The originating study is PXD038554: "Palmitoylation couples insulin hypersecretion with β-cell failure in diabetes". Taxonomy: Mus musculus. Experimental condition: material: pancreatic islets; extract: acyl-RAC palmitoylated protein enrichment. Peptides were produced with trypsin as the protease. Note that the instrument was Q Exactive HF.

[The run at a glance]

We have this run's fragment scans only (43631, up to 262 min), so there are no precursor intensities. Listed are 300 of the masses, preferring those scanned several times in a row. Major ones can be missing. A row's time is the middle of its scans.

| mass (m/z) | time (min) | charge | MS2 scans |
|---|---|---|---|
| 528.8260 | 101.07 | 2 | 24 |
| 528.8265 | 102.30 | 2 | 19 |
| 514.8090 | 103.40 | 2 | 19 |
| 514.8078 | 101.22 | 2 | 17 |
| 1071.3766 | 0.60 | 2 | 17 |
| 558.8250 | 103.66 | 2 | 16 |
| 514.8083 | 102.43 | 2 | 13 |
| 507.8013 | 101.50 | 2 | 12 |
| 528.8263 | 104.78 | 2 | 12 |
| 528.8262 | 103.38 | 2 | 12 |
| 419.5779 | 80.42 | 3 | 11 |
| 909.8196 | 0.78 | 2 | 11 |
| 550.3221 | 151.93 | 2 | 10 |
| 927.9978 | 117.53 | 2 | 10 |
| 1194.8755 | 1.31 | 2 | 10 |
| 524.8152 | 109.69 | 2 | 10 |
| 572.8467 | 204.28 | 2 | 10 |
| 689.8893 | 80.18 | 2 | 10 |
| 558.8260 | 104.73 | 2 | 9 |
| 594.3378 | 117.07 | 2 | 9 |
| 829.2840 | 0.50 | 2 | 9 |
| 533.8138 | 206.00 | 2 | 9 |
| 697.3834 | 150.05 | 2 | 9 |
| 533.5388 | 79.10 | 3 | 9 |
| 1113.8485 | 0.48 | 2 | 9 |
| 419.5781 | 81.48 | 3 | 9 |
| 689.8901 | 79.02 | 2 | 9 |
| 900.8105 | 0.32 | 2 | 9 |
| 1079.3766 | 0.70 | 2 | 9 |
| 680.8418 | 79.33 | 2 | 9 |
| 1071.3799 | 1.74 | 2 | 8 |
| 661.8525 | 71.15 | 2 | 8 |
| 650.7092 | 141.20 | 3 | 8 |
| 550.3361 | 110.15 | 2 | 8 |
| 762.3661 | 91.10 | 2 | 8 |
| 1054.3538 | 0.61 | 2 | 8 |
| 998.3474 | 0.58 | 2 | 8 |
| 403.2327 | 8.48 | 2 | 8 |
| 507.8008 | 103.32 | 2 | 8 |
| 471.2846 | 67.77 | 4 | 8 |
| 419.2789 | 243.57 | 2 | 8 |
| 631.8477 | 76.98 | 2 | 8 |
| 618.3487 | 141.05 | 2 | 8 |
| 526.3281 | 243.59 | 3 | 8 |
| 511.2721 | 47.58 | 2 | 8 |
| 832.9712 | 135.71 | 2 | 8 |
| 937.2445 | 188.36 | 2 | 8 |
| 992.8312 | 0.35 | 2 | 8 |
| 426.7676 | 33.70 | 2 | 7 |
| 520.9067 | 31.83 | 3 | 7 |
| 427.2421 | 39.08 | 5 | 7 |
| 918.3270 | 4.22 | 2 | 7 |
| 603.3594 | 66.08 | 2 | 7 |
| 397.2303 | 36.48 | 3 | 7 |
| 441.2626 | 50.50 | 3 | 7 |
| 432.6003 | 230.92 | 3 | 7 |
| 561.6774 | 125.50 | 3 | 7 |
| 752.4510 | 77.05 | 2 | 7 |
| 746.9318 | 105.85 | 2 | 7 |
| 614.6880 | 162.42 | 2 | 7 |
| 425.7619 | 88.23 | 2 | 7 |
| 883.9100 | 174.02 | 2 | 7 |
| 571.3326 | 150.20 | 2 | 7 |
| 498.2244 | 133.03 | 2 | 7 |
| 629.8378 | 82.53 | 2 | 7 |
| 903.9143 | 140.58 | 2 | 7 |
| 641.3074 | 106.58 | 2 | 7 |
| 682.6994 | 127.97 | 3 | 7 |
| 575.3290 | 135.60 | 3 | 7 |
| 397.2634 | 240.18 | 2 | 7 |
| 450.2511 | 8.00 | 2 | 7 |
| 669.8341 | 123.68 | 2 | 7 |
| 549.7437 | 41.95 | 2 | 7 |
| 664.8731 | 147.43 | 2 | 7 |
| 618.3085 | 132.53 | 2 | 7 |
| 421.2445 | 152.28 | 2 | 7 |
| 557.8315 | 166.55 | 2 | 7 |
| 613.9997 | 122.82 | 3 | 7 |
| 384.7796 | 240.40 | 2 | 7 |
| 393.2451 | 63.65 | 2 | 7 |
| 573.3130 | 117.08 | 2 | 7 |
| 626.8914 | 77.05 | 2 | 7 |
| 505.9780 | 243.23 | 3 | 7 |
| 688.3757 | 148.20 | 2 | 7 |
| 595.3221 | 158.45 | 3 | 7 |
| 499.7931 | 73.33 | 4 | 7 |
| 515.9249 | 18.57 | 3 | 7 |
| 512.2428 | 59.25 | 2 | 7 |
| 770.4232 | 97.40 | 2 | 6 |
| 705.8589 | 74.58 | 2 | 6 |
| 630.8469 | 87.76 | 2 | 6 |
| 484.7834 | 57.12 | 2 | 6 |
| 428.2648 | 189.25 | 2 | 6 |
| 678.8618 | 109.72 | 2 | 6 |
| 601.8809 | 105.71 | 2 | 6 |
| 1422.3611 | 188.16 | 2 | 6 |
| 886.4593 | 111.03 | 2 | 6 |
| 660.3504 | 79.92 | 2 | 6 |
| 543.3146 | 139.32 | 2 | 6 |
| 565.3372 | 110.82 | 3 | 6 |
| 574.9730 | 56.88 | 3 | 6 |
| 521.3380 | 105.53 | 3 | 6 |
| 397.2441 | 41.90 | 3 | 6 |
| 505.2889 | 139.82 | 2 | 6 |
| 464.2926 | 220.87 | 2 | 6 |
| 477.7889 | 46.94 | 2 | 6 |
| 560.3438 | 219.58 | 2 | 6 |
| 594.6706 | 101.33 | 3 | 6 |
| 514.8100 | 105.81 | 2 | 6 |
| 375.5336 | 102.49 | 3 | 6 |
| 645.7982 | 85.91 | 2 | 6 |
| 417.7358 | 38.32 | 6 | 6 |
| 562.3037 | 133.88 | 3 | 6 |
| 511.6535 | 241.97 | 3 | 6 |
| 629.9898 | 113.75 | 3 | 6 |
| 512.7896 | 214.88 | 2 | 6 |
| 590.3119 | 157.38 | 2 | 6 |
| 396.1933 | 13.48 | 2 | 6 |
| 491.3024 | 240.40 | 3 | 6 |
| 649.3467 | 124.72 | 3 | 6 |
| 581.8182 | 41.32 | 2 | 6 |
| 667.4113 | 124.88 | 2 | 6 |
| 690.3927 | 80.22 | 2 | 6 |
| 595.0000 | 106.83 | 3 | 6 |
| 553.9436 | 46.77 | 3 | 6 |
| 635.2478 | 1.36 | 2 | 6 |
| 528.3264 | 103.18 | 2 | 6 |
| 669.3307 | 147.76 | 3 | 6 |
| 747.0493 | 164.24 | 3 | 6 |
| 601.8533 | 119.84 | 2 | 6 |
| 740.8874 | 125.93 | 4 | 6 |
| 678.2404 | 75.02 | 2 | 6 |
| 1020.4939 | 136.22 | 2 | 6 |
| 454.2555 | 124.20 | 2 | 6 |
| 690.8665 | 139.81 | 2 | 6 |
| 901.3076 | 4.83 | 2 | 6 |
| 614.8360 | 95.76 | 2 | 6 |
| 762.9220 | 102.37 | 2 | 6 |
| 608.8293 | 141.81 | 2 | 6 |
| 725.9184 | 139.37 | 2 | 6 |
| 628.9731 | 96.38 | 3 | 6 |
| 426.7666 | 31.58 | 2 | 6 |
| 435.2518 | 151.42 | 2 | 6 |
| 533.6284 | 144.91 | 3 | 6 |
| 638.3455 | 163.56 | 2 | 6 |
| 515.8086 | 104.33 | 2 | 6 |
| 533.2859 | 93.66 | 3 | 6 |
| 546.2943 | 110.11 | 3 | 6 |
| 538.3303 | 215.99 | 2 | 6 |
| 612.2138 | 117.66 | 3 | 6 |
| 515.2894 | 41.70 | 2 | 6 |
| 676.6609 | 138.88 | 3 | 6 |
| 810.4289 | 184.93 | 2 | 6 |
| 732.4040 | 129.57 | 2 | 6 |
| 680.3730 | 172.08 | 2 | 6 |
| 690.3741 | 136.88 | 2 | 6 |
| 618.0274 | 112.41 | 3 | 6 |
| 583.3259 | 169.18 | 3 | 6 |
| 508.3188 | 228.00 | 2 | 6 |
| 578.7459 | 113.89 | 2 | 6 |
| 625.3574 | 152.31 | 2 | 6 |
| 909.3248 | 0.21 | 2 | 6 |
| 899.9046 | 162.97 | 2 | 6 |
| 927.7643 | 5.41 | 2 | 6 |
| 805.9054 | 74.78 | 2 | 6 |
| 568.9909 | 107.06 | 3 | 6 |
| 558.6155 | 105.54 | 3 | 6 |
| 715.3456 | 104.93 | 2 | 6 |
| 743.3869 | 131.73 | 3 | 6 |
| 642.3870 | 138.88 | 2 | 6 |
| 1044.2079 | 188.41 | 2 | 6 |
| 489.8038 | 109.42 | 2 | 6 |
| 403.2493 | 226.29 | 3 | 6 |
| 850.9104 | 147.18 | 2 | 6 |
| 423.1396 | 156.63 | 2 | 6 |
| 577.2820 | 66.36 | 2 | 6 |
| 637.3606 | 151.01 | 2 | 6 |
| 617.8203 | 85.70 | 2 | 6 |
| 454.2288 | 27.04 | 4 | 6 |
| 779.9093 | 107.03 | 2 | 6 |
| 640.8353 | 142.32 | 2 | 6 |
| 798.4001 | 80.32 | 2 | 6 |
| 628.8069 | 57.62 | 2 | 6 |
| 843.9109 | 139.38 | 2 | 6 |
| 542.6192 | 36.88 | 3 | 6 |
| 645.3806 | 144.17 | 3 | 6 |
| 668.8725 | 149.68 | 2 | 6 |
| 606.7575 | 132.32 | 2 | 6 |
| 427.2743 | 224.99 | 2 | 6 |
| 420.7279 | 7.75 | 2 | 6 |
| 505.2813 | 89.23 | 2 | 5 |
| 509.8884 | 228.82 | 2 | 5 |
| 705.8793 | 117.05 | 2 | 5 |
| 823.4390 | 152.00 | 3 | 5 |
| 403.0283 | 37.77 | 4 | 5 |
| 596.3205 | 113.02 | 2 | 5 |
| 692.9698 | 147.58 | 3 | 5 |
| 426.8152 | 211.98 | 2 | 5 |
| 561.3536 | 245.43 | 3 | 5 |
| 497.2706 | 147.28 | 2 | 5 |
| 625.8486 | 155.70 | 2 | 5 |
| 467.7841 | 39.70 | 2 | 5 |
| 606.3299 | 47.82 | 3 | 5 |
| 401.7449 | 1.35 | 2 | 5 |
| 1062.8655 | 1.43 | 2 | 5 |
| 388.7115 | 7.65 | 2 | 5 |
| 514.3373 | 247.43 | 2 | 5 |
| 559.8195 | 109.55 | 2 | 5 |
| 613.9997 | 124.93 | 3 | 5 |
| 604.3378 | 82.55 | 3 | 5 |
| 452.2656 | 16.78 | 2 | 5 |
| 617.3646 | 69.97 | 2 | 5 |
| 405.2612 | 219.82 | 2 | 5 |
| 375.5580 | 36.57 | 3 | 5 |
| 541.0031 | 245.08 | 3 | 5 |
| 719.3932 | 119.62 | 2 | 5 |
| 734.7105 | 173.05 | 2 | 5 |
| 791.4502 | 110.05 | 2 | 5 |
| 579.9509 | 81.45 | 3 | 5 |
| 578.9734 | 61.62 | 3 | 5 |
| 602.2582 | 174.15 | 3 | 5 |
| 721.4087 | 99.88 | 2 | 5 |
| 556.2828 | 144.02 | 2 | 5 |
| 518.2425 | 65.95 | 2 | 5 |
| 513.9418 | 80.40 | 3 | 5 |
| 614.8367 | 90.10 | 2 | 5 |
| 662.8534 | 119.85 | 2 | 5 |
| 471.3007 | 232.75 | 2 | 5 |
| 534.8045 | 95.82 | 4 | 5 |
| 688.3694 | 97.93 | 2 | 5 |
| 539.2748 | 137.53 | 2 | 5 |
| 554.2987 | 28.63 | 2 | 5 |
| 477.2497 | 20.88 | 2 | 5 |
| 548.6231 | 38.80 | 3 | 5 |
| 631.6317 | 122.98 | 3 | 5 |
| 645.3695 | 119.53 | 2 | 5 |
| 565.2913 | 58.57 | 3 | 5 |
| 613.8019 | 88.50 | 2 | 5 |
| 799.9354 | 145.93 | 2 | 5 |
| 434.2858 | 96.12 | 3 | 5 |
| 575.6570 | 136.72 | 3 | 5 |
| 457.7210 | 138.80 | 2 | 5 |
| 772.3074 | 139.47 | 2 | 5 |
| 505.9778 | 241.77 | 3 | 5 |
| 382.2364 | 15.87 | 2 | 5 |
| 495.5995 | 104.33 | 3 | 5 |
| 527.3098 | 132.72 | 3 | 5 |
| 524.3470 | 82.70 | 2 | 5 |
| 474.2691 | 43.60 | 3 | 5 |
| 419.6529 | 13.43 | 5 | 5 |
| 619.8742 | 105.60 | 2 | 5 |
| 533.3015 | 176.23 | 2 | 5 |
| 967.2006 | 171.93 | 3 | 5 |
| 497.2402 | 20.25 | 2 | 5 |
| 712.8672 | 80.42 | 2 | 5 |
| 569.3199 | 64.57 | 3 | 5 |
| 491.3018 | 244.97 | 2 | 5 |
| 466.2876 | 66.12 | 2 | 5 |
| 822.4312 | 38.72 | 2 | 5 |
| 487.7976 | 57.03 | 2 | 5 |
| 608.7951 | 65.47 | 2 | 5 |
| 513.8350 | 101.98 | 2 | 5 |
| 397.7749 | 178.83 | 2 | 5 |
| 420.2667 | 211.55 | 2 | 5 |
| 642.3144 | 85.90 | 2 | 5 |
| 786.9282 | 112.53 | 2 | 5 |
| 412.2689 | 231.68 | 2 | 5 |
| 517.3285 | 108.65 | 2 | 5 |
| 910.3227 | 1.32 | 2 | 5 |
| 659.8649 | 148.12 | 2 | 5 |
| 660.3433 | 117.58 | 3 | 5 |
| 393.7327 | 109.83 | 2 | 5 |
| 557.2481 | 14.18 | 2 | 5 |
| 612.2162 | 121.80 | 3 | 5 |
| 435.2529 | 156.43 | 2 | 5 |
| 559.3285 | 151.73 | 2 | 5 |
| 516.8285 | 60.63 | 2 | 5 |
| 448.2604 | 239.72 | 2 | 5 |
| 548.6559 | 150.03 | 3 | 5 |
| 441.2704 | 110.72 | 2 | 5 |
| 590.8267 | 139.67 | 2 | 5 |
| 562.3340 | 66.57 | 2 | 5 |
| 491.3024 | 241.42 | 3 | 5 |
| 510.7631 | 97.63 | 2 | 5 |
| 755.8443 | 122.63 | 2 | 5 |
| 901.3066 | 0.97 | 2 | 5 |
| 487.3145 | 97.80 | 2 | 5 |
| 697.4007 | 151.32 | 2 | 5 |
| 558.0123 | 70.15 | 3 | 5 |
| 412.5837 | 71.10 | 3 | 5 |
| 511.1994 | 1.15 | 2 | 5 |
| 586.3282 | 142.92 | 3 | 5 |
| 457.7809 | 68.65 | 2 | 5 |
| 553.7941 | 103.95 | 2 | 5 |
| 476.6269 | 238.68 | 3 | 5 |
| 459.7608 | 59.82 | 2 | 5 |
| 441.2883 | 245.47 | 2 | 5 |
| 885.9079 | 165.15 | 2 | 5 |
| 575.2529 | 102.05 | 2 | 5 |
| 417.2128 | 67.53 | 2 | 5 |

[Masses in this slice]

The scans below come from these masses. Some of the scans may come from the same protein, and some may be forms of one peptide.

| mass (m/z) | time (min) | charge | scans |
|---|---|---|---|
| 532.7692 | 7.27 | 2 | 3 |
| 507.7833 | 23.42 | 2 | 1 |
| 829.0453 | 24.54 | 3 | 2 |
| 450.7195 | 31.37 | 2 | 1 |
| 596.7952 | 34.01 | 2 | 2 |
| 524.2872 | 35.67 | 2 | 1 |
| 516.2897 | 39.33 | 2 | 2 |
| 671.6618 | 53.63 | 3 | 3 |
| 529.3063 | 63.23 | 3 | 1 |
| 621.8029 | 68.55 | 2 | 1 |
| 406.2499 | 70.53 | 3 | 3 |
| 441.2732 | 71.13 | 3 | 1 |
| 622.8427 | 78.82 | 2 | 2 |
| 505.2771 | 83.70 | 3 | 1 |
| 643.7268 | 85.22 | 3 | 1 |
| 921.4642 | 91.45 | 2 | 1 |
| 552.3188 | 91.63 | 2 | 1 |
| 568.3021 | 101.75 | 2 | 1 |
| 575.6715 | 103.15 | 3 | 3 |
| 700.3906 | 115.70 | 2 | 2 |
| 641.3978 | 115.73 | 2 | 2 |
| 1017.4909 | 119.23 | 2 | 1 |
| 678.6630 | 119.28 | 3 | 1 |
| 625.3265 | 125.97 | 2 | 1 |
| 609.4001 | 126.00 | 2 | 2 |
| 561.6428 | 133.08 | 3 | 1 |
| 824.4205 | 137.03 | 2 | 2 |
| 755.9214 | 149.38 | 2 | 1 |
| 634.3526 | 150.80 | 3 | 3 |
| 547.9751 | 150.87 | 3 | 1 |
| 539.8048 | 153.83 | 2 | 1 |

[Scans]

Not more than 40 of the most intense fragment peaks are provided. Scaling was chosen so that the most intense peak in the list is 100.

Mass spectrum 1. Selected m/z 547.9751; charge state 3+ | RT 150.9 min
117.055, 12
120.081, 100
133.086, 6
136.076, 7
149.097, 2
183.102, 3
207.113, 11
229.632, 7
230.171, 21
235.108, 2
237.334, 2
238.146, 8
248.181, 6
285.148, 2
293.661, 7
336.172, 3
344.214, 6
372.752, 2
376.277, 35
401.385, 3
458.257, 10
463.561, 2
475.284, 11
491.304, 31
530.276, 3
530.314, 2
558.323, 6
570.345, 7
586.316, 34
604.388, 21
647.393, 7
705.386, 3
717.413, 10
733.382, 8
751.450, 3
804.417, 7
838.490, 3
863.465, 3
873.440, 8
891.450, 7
Peak assignments: Imm-F 120.081, internal SF-28 207.113, tag ion 230.171, internal SF 235.108, b1 344.214, y1 376.277, b2 458.257, y2 491.304, a3 558.323, b3 586.316, y3 604.388, a4 705.386, b4 733.382, y4 751.450, b5 804.417, y5 838.490, a6 863.465, b6-18 873.440, b6 891.450
ID: (+229.16)-NNQFASFIDK(+229.16)
Chance of being right: 99%

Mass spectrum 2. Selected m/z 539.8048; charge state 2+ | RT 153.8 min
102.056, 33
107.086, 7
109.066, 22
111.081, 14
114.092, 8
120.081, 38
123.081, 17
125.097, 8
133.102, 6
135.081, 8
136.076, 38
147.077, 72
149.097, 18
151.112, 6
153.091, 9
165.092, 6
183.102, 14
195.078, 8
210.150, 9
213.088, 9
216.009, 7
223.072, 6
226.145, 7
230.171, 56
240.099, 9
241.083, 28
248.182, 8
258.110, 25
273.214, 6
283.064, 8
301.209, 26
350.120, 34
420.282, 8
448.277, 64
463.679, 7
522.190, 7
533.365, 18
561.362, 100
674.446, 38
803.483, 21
Peak assignments: Imm-E 102.056, Imm-F 120.081, y1 147.077, tag ion 230.171, y2-18 258.110, a1 273.214, b1 301.209, a2 420.282, b2 448.277, a3 533.365, b3 561.362, b4 674.446, b5 803.483
ID: (+229.16)-AFLIEEQ
Chance of being right: 98%
Protein: Large ribosomal subunit protein eL34 (Rpl34, Q9D1R9)

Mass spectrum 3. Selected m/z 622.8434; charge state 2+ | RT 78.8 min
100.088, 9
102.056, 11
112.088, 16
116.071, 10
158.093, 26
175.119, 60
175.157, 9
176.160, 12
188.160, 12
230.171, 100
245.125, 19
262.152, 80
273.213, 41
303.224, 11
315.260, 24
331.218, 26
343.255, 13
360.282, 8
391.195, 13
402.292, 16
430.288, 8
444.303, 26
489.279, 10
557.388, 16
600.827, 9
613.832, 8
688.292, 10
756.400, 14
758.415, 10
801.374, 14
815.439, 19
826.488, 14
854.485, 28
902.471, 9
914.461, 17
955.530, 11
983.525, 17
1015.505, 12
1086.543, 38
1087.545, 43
Peak assignments: Imm-E 102.056, Imm-R-17 112.088, y1-17 158.093, y1 175.119, tag ion 230.171, y2-17 245.125, y2 262.152, a1 303.224, b1 331.218, y3 391.195, b2 444.303, b3 557.388, p-18^2 613.832, y6 688.292, y7 801.374, a6 826.488, b6 854.485, y8 914.461, a7 955.530, b7 983.525
ID: (+229.16)-TLLE(-18.01)GEESR
Chance of being right: 45%
Other contenders: (+229.16)-TLLEGE(-18.01)ESR (prob. 45%)
The site of the modification is ambiguous.

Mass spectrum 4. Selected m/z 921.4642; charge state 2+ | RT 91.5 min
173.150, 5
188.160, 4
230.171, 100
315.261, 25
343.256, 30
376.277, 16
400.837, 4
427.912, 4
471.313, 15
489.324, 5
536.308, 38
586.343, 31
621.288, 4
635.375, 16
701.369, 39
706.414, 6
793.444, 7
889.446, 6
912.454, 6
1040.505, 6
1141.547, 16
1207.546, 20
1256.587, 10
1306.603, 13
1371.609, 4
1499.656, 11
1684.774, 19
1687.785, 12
Peak assignments: tag ion 230.171, a1 315.261, b1 343.256, y1 376.277, b2 471.313, y2 536.308, b3 586.343, y3 635.375, b4 701.369, y4 706.414, y5 793.444, b6 889.446, p-18^2 912.454, y7 1040.505, y8 1141.547, b9 1207.546, y9 1256.587, b10 1306.603, y10 1371.609, y11 1499.656
ID: (+229.16)-LQDDTSC(+57.02)SAVC(+57.02)K(+229.16)
Chance of being right: 99%
Protein: Tetraspanin-31 (Tspan31, Q9CQ88)

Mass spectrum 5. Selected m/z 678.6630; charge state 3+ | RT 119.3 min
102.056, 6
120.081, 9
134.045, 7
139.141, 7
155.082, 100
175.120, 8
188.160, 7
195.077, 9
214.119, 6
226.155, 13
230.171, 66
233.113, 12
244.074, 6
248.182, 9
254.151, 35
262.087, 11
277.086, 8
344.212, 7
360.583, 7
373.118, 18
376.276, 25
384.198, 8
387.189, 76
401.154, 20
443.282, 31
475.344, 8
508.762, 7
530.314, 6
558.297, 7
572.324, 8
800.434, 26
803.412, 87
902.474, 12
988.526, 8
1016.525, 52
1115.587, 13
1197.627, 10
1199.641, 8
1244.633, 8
Peak assignments: Imm-E 102.056, y1 134.045, internal PG 155.082, internal VN 214.119, tag ion 230.171, y2 233.113, internal PGV 254.151, internal M(+15.99)N 262.087, internal EM(+15.99) 277.086, b1 344.212, y4 387.189, b2 443.282, b3 530.314, b6 803.412, b7 902.474, a8 988.526, b8 1016.525, b9 1115.587, b10 1244.633
ID: (+229.16)-NVSTGDVNVEM(+15.99)NAAPGVD
Chance of being right: 95%

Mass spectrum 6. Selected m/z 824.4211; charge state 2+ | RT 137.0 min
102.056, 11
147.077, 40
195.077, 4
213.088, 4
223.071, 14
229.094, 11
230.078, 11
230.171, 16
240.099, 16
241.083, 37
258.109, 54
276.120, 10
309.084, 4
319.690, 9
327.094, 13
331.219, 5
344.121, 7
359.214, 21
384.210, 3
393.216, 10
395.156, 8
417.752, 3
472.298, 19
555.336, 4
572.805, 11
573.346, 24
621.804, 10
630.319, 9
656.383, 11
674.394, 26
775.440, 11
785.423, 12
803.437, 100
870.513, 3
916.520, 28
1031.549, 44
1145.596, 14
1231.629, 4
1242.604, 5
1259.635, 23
Peak assignments: Imm-E 102.056, y1 147.077, internal NN 229.094, internal DN 230.078, tag ion 230.171, y2-18 258.109, y2 276.120, a1 331.219, internal DNN 344.121, b1 359.214, b2 472.298, b3-18 555.336, b3 573.346, b4-18 656.383, b4 674.394, a5 775.440, b5-18 785.423, b5 803.437, b6 916.520, b7 1031.549, b8 1145.596, b9-17 1242.604, b9 1259.635
ID: (+229.16)-ELTTEIDNNIEQ
Chance of being right: 99%

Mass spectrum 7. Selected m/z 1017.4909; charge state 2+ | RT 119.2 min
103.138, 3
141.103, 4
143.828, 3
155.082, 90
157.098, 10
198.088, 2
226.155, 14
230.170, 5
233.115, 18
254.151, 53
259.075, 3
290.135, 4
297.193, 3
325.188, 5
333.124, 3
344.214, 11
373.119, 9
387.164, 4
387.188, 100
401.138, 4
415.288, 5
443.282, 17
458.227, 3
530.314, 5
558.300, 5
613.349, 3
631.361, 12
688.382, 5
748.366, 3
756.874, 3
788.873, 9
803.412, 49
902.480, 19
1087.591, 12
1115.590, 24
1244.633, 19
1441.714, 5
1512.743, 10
Same neutral mass as scan 5, at another charge and at about the same time. The peaks in common include scan 5's b2, b3, b6, b7, b9, b10, y2 and y4.
Peak assignments: internal PG 155.082, internal GV 157.098, tag ion 230.170, y2 233.115, internal PGV 254.151, y3 290.135, internal APGV 325.188, internal M(+15.99)NA 333.124, b1 344.214, y4 387.188, a2 415.288, b2 443.282, y5 458.227, b3 530.314, b4-18 613.349, b4 631.361, b5 688.382, b6 803.412, b7 902.480, a9 1087.591, b9 1115.590, b10 1244.633, b12-64 1441.714, b13-64 1512.743
ID: (+229.16)-NVSTGDVNVEM(+15.99)NAAPGVD
Chance of being right: 99%

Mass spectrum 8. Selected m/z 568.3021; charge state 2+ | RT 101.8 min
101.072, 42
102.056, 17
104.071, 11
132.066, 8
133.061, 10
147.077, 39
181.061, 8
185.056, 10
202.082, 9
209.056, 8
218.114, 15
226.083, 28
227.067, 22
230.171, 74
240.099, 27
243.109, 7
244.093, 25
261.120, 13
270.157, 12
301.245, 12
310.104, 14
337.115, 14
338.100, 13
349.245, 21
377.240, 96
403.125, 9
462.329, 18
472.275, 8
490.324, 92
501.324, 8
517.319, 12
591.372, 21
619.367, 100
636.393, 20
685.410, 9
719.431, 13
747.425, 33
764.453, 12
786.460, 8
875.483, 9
Peak assignments: Imm-Q 101.072, Imm-E 102.056, y1 147.077, tag ion 230.171, y2-18 243.109, y2-17 244.093, y2 261.120, a1 349.245, b1 377.240, a2 462.329, b2 490.324, a3 591.372, b3 619.367, a4 719.431, b4 747.425, b5 875.483
ID: (+229.16)-FLEQQNQ
Chance of being right: 99%

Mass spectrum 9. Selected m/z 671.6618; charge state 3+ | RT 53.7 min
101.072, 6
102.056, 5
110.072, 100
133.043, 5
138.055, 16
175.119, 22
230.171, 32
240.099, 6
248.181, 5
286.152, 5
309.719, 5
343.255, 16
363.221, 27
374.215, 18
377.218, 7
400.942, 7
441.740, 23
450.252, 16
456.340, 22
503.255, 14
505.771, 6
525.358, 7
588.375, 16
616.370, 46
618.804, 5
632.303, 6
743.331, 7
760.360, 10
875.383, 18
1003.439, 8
Peak assignments: Imm-Q 101.072, Imm-E 102.056, Imm-H 110.072, Imm-C(cam) 133.043, y1 175.119, tag ion 230.171, y2-17 286.152, b1 343.255, y3 374.215, b4^2 377.218, b5^2 441.740, b2 456.340, y4 503.255, b6^2 505.771, a3 588.375, b3 616.370, b8-17^2 618.804, y5 632.303, y6-17 743.331, y6 760.360, y7 875.383, y8 1003.439
ID: (+229.16)-ILC(+57.02)HEQQDQEEAQR
Chance of being right: 99%
Protein: Serine/threonine-protein kinase 16 (Stk16, O88697)

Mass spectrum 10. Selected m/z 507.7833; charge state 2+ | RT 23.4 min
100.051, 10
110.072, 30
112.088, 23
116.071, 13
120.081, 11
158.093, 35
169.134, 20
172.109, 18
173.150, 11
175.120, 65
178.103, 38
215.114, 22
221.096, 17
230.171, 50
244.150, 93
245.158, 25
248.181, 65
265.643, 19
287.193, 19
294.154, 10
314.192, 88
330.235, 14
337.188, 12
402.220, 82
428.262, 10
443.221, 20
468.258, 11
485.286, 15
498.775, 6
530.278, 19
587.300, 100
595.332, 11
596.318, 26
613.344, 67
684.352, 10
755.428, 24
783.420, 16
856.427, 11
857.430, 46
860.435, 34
Peak assignments: Imm-R-17 112.088, y1-17 158.093, y1 175.120, y2-17 215.114, tag ion 230.171, b1 287.193, b2 402.220, y4 428.262, y5-17 468.258, y5 485.286, p-18^2 498.775, b3 530.278, b4 587.300, y6-17 596.318, y6 613.344, b5 684.352, a6 755.428, b6 783.420
ID: (+229.16)-GDQGPVGR
Chance of being right: 99%
Protein: Collagen alpha-2(I) chain (Col1a2, Q01149)

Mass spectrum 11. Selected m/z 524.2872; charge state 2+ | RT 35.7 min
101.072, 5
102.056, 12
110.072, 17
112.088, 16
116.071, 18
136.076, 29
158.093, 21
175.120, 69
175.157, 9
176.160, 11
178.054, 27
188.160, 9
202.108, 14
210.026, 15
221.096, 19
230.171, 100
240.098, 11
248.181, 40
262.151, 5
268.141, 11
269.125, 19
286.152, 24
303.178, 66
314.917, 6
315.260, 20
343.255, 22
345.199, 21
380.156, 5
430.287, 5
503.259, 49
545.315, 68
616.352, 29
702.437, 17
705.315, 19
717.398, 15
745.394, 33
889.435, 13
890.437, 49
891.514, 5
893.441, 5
Peak assignments: Imm-Q 101.072, Imm-E 102.056, Imm-R-17 112.088, y1-17 158.093, y1 175.120, tag ion 230.171, y2-17 286.152, y2 303.178, a1 315.260, b1 343.255, b2 430.287, y4 503.259, b3 545.315, b4 616.352, y6 705.315, a5 717.398, b5 745.394
ID: (+229.16)-ISDAEQR
Chance of being right: 99%

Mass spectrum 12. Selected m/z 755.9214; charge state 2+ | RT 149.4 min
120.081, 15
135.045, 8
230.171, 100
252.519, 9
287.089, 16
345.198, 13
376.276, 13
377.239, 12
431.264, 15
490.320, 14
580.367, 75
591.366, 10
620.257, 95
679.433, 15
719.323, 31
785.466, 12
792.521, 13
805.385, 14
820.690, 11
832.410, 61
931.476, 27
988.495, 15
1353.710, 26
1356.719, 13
Peak assignments: Imm-F 120.081, tag ion 230.171, b1 345.198, y1 376.276, y3 580.367, b3 620.257, y4 679.433, b4 719.323, y5 792.521, b5 832.410, b6 931.476, b7 988.495
ID: (+229.16)-DC(+57.02)DVLVGFK(+229.16)
Chance of being right: 99%
Protein: Serine incorporator 3 (Serinc3, Q9QZI9)

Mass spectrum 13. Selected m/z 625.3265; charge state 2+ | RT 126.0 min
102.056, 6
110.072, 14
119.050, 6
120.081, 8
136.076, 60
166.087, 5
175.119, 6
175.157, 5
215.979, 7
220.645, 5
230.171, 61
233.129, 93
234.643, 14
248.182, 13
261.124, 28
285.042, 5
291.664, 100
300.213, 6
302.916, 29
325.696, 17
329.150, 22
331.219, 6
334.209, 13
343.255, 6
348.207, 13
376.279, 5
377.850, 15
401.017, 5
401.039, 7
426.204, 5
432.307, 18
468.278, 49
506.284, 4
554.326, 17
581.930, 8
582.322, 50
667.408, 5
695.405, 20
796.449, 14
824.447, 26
Peak assignments: Imm-E 102.056, Imm-H 110.072, Imm-F 120.081, Imm-Y 136.076, y1 166.087, tag ion 230.171, y2 329.150, b1 331.219, b4^2 348.207, y3 426.204, b2 468.278, a3 554.326, b3 582.322, a4 667.408, b4 695.405, a5 796.449, b5 824.447
ID: (+229.16)-THNLEPYF
Chance of being right: 99%

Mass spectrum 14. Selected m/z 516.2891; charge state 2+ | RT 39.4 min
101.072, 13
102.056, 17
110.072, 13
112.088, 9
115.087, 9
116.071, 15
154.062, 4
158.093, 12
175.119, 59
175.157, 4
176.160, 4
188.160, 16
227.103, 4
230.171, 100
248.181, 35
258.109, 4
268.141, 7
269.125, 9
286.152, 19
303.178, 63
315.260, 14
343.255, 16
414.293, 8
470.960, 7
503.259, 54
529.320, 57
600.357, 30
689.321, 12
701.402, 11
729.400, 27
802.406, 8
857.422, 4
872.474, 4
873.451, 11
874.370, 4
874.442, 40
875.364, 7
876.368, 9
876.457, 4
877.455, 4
Peak assignments: Imm-Q 101.072, Imm-E 102.056, Imm-R-17 112.088, y1-17 158.093, y1 175.119, tag ion 230.171, internal EQ 258.109, y2-17 286.152, y2 303.178, a1 315.260, b1 343.255, b2 414.293, y4 503.259, b3 529.320, b4 600.357, y6 689.321, a5 701.402, b5 729.400
ID: (+229.16)-IADAEQR
Chance of being right: 99%

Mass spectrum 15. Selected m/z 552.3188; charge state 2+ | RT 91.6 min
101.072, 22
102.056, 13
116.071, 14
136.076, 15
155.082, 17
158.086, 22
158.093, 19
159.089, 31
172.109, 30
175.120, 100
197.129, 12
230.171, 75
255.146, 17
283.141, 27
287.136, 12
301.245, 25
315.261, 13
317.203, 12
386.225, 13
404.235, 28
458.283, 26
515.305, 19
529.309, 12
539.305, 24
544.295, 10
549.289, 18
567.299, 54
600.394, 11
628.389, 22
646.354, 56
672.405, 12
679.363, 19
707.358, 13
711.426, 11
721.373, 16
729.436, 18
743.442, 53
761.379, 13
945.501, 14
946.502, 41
Peak assignments: Imm-E 102.056, y1-17 158.093, y1 175.120, tag ion 230.171, y2-17 287.136, a1 315.261, b2 458.283, b3 515.305, a4 600.394, b4 628.389, y6 646.354, b5-18 711.426, b5 729.436, y7 761.379
ID: (+229.16)-LDGITAER
Chance of being right: 50%
Other contenders: (+229.16)-LDGLTAER (prob. 50%)
I/L variants: identical fragment masses.

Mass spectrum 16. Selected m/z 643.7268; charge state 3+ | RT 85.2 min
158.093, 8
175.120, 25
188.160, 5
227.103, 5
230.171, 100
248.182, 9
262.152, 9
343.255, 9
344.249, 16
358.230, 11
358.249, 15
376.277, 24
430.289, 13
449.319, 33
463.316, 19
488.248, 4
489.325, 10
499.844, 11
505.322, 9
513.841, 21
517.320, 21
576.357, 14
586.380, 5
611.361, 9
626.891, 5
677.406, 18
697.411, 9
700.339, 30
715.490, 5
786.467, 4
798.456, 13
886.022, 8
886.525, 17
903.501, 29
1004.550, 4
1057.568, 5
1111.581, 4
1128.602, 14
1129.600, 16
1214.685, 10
Peak assignments: tag ion 230.171, b1 358.230, b2^2 358.249, y1 376.277, b4^2 463.316, y2 505.322, b5^2 513.841, y3 576.357, b7^2 626.891, y4 677.406, b2 715.490, y6 903.501, y7 1004.550, y9 1214.685
ID: (+229.16)-QK(+229.16)PITPETAEK(+229.16)
Chance of being right: 99%
Protein: Cell division control protein 42 homolog (Cdc42, P60766)

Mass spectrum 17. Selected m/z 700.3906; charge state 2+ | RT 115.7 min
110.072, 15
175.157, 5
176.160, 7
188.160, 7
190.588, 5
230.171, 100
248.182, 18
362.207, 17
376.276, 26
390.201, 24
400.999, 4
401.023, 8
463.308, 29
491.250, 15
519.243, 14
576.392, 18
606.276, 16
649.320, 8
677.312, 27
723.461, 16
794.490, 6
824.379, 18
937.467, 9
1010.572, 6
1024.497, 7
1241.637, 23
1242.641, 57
Peak assignments: tag ion 230.171, a1 362.207, y1 376.276, b1 390.201, y2 463.308, a2 491.250, b2 519.243, y3 576.392, b3 606.276, a4 649.320, b4 677.312, y4 723.461, b5 824.379, b6 937.467, y7 1010.572, b7 1024.497
ID: (+229.16)-C(+57.02)ESAFLSK(+229.16)
Chance of being right: 99%
Protein: Large ribosomal subunit protein eL24 (Rpl24, Q8BP67)

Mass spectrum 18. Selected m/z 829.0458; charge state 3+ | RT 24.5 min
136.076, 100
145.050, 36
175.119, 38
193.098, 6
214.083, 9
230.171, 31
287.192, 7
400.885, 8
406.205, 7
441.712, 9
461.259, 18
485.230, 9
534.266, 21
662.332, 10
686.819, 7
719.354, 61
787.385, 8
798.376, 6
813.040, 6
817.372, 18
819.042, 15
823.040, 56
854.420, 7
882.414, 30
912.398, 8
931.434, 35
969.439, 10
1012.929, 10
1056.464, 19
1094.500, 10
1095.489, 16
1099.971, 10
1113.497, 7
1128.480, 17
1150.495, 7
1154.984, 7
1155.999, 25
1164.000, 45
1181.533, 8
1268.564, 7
Peak assignments: Imm-Y 136.076, y1 175.119, tag ion 230.171, b1 287.192, y4 406.205, b3 461.259, y5 534.266, b6 662.332, y14^2 686.819, b7 719.354, y8-17 787.385, p-18^3 823.040, a8 854.420, b8 882.414, y19^2 912.398, y10-17 931.434, b9 969.439, y22^2 1012.929, b10 1056.464, y11-17 1094.500, b11-18 1095.489, y24^2 1099.971, b11 1113.497, b24^2 1155.999, y12-17 1181.533, y13-17 1268.564
ID: (+229.16)-GSSSGGGYSSGSSSYGSGGRQSGSR
Chance of being right: 90%

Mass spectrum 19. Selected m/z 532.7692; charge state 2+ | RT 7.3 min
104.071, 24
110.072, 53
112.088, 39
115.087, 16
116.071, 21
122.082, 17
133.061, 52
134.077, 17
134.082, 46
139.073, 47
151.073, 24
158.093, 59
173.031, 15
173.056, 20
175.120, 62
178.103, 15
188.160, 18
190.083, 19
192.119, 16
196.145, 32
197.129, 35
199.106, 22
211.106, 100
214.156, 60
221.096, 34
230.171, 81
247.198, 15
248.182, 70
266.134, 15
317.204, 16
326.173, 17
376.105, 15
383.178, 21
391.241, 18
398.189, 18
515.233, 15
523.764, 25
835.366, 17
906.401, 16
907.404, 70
Peak assignments: Imm-R-17 112.088, y1-17 158.093, y1 175.120, tag ion 230.171, b1 317.204, p-18^2 523.764
ID: (+229.16)-SSSGGGGGGGR
Chance of being right: 60%
Other contenders: another sequence or form (prob. 40%)

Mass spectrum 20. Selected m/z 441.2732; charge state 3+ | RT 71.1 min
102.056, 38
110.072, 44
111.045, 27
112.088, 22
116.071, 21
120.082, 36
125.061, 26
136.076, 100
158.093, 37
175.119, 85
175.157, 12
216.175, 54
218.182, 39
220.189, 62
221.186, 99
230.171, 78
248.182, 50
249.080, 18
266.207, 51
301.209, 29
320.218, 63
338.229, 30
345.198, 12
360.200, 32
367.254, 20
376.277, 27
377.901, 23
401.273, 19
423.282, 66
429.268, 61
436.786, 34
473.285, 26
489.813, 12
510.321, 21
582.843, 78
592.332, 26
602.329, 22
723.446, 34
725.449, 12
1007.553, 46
Peak assignments: Imm-R-17 112.088, Imm-F 120.082, y1-17 158.093, y1 175.119, tag ion 230.171, b1 345.198, b4^2 436.786, b5^2 510.321
ID: (+229.16)-DK(+229.16)AVFAGR
Chance of being right: 55%
Other contenders: (+229.16)-K(+229.16)DAVFQR (prob. 10%); another sequence or form (prob. 35%)
Different peptides fit this precursor.
Protein: Beta-enolase (Eno3, P21550), if the peptide is right

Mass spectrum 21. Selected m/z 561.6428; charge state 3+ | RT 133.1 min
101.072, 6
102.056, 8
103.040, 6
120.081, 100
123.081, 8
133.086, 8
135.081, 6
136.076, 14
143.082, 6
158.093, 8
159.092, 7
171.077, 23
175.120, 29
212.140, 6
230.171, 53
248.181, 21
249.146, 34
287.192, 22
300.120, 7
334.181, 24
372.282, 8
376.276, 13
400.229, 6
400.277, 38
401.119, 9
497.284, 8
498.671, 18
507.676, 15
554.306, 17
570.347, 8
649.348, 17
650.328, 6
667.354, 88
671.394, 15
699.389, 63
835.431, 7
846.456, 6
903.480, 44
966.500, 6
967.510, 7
Peak assignments: Imm-E 102.056, Imm-F 120.081, internal P(+15.99)G-28 143.082, y1-17 158.093, internal P(+15.99)G 171.077, y1 175.120, tag ion 230.171, y5^2 249.146, b1 287.192, internal P(+15.99)GE 300.120, y7^2 334.181, a2 372.282, y4 400.229, b2 400.277, y5 497.284, y6 554.306, b4 570.347, y7-17 650.328, y7 667.354, a5 671.394, b5 699.389, b6 846.456, b7 903.480, y10-17 967.510
ID: (+229.16)-GLP(+15.99)GEFGLP(+15.99)GPAGPR
Chance of being right: 75%
Other contenders: another sequence or form (prob. 25%)
Protein: Collagen alpha-2(I) chain (Col1a2, Q01149), if the peptide is right

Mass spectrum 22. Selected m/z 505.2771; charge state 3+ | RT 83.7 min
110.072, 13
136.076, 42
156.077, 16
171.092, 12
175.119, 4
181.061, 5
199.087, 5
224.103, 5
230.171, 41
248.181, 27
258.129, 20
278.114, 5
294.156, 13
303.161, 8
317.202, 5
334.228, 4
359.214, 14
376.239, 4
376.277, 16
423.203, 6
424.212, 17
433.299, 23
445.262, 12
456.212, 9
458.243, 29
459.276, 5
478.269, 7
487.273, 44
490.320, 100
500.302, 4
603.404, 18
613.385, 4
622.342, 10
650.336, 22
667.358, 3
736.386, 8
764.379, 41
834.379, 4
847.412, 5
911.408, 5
Peak assignments: Imm-Y 136.076, tag ion 230.171, internal YN 278.114, b1 359.214, y1 376.277, y2 433.299, a2 459.276, b2 487.273, y3 490.320, y4 603.404, a3 622.342, b3 650.336, a4 736.386, b4 764.379, b5-64 847.412, b5 911.408
ID: (+229.16)-EQYNM(+15.99)LGGK(+229.16)
Chance of being right: 99%

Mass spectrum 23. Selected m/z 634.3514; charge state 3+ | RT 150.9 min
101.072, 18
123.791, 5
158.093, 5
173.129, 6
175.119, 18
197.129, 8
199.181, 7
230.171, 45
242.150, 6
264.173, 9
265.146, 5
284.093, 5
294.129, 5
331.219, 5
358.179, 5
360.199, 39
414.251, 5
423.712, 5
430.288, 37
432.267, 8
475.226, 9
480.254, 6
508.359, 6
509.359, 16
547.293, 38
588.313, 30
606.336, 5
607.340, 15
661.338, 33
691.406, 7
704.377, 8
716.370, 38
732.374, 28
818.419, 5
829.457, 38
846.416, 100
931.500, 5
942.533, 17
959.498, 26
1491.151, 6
Peak assignments: Imm-Q 101.072, y1-17 158.093, y1 175.119, tag ion 230.171, internal LQ 242.150, b1 331.219, y3 360.199, b2-18 414.251, b2 432.267, y4 475.226, b3 547.293, y5 588.313, b4 661.338, a5 704.377, y6 716.370, b5 732.374, a6 818.419, y7 829.457, b6 846.416, a7 931.500, y8 942.533, b7 959.498
ID: (+229.16)-TTDNANILLQIDNAR
Chance of being right: 99%

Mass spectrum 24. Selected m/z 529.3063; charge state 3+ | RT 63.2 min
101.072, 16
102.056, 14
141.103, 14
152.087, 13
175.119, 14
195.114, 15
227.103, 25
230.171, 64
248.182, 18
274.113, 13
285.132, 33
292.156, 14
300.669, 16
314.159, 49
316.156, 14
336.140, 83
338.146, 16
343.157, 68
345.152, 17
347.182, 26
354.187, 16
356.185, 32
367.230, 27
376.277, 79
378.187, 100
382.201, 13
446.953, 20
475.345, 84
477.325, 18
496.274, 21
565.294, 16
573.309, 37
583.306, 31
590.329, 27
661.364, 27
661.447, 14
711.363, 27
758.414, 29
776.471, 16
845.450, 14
Peak assignments: Imm-Q 101.072, Imm-E 102.056, tag ion 230.171, b3^2 292.156, b4-18^2 347.182, b4^2 356.185, b1 367.230, y1 376.277, y2 475.345, b2 496.274, b3-18 565.294, b3 583.306, y4 661.447, b4 711.363, y5 776.471
ID: (+229.16)-HESQVDSVVK(+229.16)
Chance of being right: 99%
Protein: Receptor expression-enhancing protein 5 (Reep5, Q60870)

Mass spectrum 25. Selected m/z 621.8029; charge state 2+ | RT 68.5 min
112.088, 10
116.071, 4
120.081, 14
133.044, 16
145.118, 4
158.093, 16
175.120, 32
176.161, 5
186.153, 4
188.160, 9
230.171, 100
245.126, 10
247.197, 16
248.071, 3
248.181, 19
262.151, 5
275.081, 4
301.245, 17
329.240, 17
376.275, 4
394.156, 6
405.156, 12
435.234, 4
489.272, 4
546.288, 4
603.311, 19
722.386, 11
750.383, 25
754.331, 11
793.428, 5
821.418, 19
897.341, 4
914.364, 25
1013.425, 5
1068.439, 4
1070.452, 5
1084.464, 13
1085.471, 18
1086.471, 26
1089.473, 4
Peak assignments: Imm-R-17 112.088, Imm-F 120.081, Imm-C(cam) 133.044, y1-17 158.093, y1 175.120, tag ion 230.171, y2-17 245.126, internal C(+57.02)S 248.071, y2 262.151, internal C(+57.02)GG 275.081, a1 301.245, b1 329.240, y3-17 405.156, b2 489.272, b3 546.288, b4 603.311, a5 722.386, b5 750.383, y7 754.331, a6 793.428, b6 821.418, y8-17 897.341, y8 914.364
ID: (+229.16)-VC(+57.02)GGFAC(+57.02)SR
Chance of being right: 99%
Protein: Tetraspanin-31 (Tspan31, Q9CQ88)

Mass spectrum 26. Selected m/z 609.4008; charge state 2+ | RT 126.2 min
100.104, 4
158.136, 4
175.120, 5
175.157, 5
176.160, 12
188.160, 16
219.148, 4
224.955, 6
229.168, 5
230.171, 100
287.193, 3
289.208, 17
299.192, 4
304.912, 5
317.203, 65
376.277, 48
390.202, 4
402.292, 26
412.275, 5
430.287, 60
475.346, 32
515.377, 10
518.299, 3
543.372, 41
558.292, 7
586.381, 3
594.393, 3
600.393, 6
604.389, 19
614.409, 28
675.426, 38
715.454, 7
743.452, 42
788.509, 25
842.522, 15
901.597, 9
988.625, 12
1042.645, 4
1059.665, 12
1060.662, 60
Peak assignments: tag ion 230.171, a1 289.208, b1 317.203, y1 376.277, a2 402.292, b2-18 412.275, b2 430.287, y2 475.346, a3 515.377, b3 543.372, y3-18 586.381, p-18^2 600.393, y3 604.389, b4 614.409, y4 675.426, a5 715.454, b5 743.452, y5 788.509, b6 842.522, y6 901.597
ID: (+229.16)-SIIAEVK(+229.16)
Chance of being right: 99%

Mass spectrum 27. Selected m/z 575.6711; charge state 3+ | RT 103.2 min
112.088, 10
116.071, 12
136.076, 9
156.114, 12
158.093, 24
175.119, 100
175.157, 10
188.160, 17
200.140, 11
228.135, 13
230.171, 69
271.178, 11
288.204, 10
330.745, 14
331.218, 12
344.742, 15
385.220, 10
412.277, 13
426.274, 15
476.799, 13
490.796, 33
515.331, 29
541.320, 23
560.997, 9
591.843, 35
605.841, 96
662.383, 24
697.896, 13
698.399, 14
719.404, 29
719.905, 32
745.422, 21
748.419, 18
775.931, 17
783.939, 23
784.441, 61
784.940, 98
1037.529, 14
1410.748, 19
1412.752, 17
Peak assignments: Imm-R-17 112.088, Imm-Y 136.076, y1-17 158.093, y1 175.119, internal LN-28 200.140, internal LN 228.135, tag ion 230.171, y2-17 271.178, y2 288.204, b1 331.218, b2^2 344.742, y3-17 385.220, b3^2 426.274, b4^2 490.796, y4 515.331, b5^2 541.320, b6^2 605.841, b7^2 662.383, y9^2 697.896, y9^2 M+1 698.399, b8^2 719.404, b8^2 M+1 719.905, y6 745.422, y8 1037.529
ID: (+229.16)-TK(+229.16)YETELNLR
Chance of being right: 99%

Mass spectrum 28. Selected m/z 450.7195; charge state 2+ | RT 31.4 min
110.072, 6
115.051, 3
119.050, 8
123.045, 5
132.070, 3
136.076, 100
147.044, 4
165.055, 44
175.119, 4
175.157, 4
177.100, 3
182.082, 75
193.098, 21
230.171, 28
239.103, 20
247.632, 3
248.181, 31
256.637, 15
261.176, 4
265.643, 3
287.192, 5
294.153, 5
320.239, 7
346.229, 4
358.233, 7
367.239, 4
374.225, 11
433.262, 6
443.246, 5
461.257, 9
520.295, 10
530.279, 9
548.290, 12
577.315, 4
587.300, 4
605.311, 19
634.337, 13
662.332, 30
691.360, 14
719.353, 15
Compared with scan 18, this peptide measures about 1584.69 Da lighter. The peaks in common include scan 18's b1, b3, b6 and b7.
Peak assignments: internal GG 115.051, Imm-Y 136.076, y1 182.082, tag ion 230.171, y2 239.103, b1 287.192, a2 346.229, b2 374.225, a3 433.262, b3-18 443.246, b3 461.257, a4 520.295, b4-18 530.279, b4 548.290, a5 577.315, b5-18 587.300, b5 605.311, a6 634.337, b6 662.332, a7 691.360, b7 719.353
ID: (+229.16)-GSSSGGGY
Chance of being right: 99%

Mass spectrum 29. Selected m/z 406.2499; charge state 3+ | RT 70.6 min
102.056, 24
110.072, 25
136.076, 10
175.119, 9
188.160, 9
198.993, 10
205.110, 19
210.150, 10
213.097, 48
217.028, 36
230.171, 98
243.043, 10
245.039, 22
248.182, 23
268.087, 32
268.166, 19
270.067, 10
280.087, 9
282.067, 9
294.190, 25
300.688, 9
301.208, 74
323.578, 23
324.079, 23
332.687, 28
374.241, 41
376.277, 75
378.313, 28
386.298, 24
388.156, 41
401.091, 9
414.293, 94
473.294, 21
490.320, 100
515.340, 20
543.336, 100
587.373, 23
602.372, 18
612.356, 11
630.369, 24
Peak assignments: Imm-E 102.056, tag ion 230.171, y3^2 294.190, b1 301.208, y1 376.277, a2 386.298, b2 414.293, y2-17 473.294, y2 490.320, a3 515.340, b3 543.336, y3 587.373, a4 602.372, b4-18 612.356, b4 630.369
ID: (+229.16)-AIESPNK(+229.16)
Chance of being right: 99%
Protein: Receptor expression-enhancing protein 5 (Reep5, Q60870)

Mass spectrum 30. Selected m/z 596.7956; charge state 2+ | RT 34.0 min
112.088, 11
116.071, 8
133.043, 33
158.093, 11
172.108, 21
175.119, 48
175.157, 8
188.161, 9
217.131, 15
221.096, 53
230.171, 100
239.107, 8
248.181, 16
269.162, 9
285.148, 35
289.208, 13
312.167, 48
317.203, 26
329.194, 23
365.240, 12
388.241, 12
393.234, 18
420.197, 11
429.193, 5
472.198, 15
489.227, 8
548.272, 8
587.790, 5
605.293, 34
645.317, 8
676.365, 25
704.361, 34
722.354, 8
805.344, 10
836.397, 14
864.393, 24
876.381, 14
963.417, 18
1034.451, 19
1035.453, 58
Peak assignments: Imm-R-17 112.088, Imm-C(cam) 133.043, y1-17 158.093, y1 175.119, tag ion 230.171, a1 289.208, y3-17 312.167, b1 317.203, y3 329.194, b2 388.241, y4-17 472.198, y4 489.227, b3 548.272, p-18^2 587.790, b4 605.293, y6 645.317, a5 676.365, b5 704.361, y7 805.344, a6 836.397, b6 864.393, y8 876.381
ID: (+229.16)-SAC(+57.02)GVC(+57.02)PGR
Chance of being right: 99%
Protein: Large ribosomal subunit protein eL34 (Rpl34, Q9D1R9)

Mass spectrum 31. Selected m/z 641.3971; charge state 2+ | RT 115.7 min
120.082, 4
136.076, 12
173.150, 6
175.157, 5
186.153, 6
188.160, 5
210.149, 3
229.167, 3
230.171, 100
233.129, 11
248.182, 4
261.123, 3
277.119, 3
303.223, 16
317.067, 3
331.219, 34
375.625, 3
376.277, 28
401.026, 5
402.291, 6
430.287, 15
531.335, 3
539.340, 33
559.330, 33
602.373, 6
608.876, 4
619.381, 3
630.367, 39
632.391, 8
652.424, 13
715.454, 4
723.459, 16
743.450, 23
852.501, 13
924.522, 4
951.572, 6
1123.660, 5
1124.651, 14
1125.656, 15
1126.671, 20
Peak assignments: Imm-Y 136.076, tag ion 230.171, a1 303.223, b1 331.219, y1 376.277, a2 402.291, b2 430.287, a3 531.335, y2 539.340, b3 559.330, a4 602.373, b4 630.367, p-18^2 632.391, y3 652.424, a5 715.454, y4 723.459, b5 743.450, y5 852.501, y6 951.572
ID: (+229.16)-TVEALYK(+229.16)
Chance of being right: 99%
Protein: Solute carrier family 25 member 3 (Slc25a3, Q8VEM8)

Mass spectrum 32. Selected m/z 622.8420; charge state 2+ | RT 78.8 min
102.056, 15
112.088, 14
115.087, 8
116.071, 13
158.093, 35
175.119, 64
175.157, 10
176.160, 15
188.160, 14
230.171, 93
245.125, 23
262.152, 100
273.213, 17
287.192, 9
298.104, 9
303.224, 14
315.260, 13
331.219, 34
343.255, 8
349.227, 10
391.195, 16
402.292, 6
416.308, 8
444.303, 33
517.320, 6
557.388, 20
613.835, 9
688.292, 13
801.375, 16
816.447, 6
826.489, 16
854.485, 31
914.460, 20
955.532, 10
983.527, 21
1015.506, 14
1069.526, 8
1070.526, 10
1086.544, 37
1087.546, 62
Peak assignments: Imm-E 102.056, Imm-R-17 112.088, y1-17 158.093, y1 175.119, tag ion 230.171, y2-17 245.125, y2 262.152, internal E(-18.01)GE 298.104, a1 303.224, b1 331.219, y3 391.195, a2 416.308, b2 444.303, b3 557.388, p-18^2 613.835, y6 688.292, y7 801.375, a6 826.489, b6 854.485, y8 914.460, a7 955.532, b7 983.527
ID: (+229.16)-TLLE(-18.01)GEESR
Chance of being right: 45%
Other contenders: (+229.16)-TLLEGE(-18.01)ESR (prob. 45%)
The site of the modification is ambiguous.

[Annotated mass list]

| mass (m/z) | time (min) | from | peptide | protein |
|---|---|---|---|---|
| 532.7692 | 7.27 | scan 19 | (+229.16)-SSSGGGGGGGR (uncertain) | - |
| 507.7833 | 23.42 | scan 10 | (+229.16)-GDQGPVGR | Col1a2 |
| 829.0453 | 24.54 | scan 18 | (+229.16)-GSSSGGGYSSGSSSYGSGGRQSGSR | - |
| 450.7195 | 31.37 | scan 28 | (+229.16)-GSSSGGGY | - |
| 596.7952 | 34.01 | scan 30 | (+229.16)-SAC(+57.02)GVC(+57.02)PGR | Rpl34 |
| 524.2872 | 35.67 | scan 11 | (+229.16)-ISDAEQR | - |
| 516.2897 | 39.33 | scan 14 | (+229.16)-IADAEQR | - |
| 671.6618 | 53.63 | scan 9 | (+229.16)-ILC(+57.02)HEQQDQEEAQR | Stk16 |
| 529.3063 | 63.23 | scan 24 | (+229.16)-HESQVDSVVK(+229.16) | Reep5 |
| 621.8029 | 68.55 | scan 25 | (+229.16)-VC(+57.02)GGFAC(+57.02)SR | Tspan31 |
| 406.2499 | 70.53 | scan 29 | (+229.16)-AIESPNK(+229.16) | Reep5 |
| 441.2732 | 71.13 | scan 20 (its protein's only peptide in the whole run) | (+229.16)-DK(+229.16)AVFAGR (uncertain) | Eno3, if the peptide is right (rests on one peptide) |
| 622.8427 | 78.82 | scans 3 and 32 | (+229.16)-TLLE(-18.01)GEESR (site uncertain) | - |
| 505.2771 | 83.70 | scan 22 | (+229.16)-EQYNM(+15.99)LGGK(+229.16) | - |
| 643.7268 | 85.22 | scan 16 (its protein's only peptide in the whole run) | (+229.16)-QK(+229.16)PITPETAEK(+229.16) | Cdc42 (rests on one peptide) |
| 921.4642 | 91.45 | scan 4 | (+229.16)-LQDDTSC(+57.02)SAVC(+57.02)K(+229.16) | Tspan31 |
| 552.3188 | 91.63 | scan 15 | (+229.16)-LDGITAER (I or L uncertain) | - |
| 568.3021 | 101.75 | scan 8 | (+229.16)-FLEQQNQ | - |
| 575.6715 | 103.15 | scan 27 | (+229.16)-TK(+229.16)YETELNLR | - |
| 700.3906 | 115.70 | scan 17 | (+229.16)-C(+57.02)ESAFLSK(+229.16) | Rpl24 |
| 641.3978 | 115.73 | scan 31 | (+229.16)-TVEALYK(+229.16) | Slc25a3 |
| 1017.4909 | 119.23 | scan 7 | (+229.16)-NVSTGDVNVEM(+15.99)NAAPGVD | - |
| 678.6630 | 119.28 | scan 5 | (+229.16)-NVSTGDVNVEM(+15.99)NAAPGVD | - |
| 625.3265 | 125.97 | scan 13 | (+229.16)-THNLEPYF | - |
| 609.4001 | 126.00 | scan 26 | (+229.16)-SIIAEVK(+229.16) | - |
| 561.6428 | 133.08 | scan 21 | (+229.16)-GLP(+15.99)GEFGLP(+15.99)GPAGPR (uncertain) | Col1a2, if the peptide is right |
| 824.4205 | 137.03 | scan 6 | (+229.16)-ELTTEIDNNIEQ | - |
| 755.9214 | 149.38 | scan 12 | (+229.16)-DC(+57.02)DVLVGFK(+229.16) | Serinc3 |
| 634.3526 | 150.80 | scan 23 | (+229.16)-TTDNANILLQIDNAR | - |
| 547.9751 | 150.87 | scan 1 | (+229.16)-NNQFASFIDK(+229.16) | - |
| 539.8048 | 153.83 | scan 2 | (+229.16)-AFLIEEQ | Rpl34 |

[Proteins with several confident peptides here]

- Scans 2 and 30: 2 peptides of Large ribosomal subunit protein eL34 (Rpl34, Q9D1R9). These scans cover residues 44-52 and 94-100 of its 117 residues.
- Scans 4 and 25: 2 peptides of Tetraspanin-31 (Tspan31, Q9CQ88). These scans cover residues 2-10 and 140-151 of its 210 residues.
- Scans 24 and 29: 2 peptides of Receptor expression-enhancing protein 5 (Reep5, Q60870). These scans cover residues 70-76 and 144-153 of its 185 residues.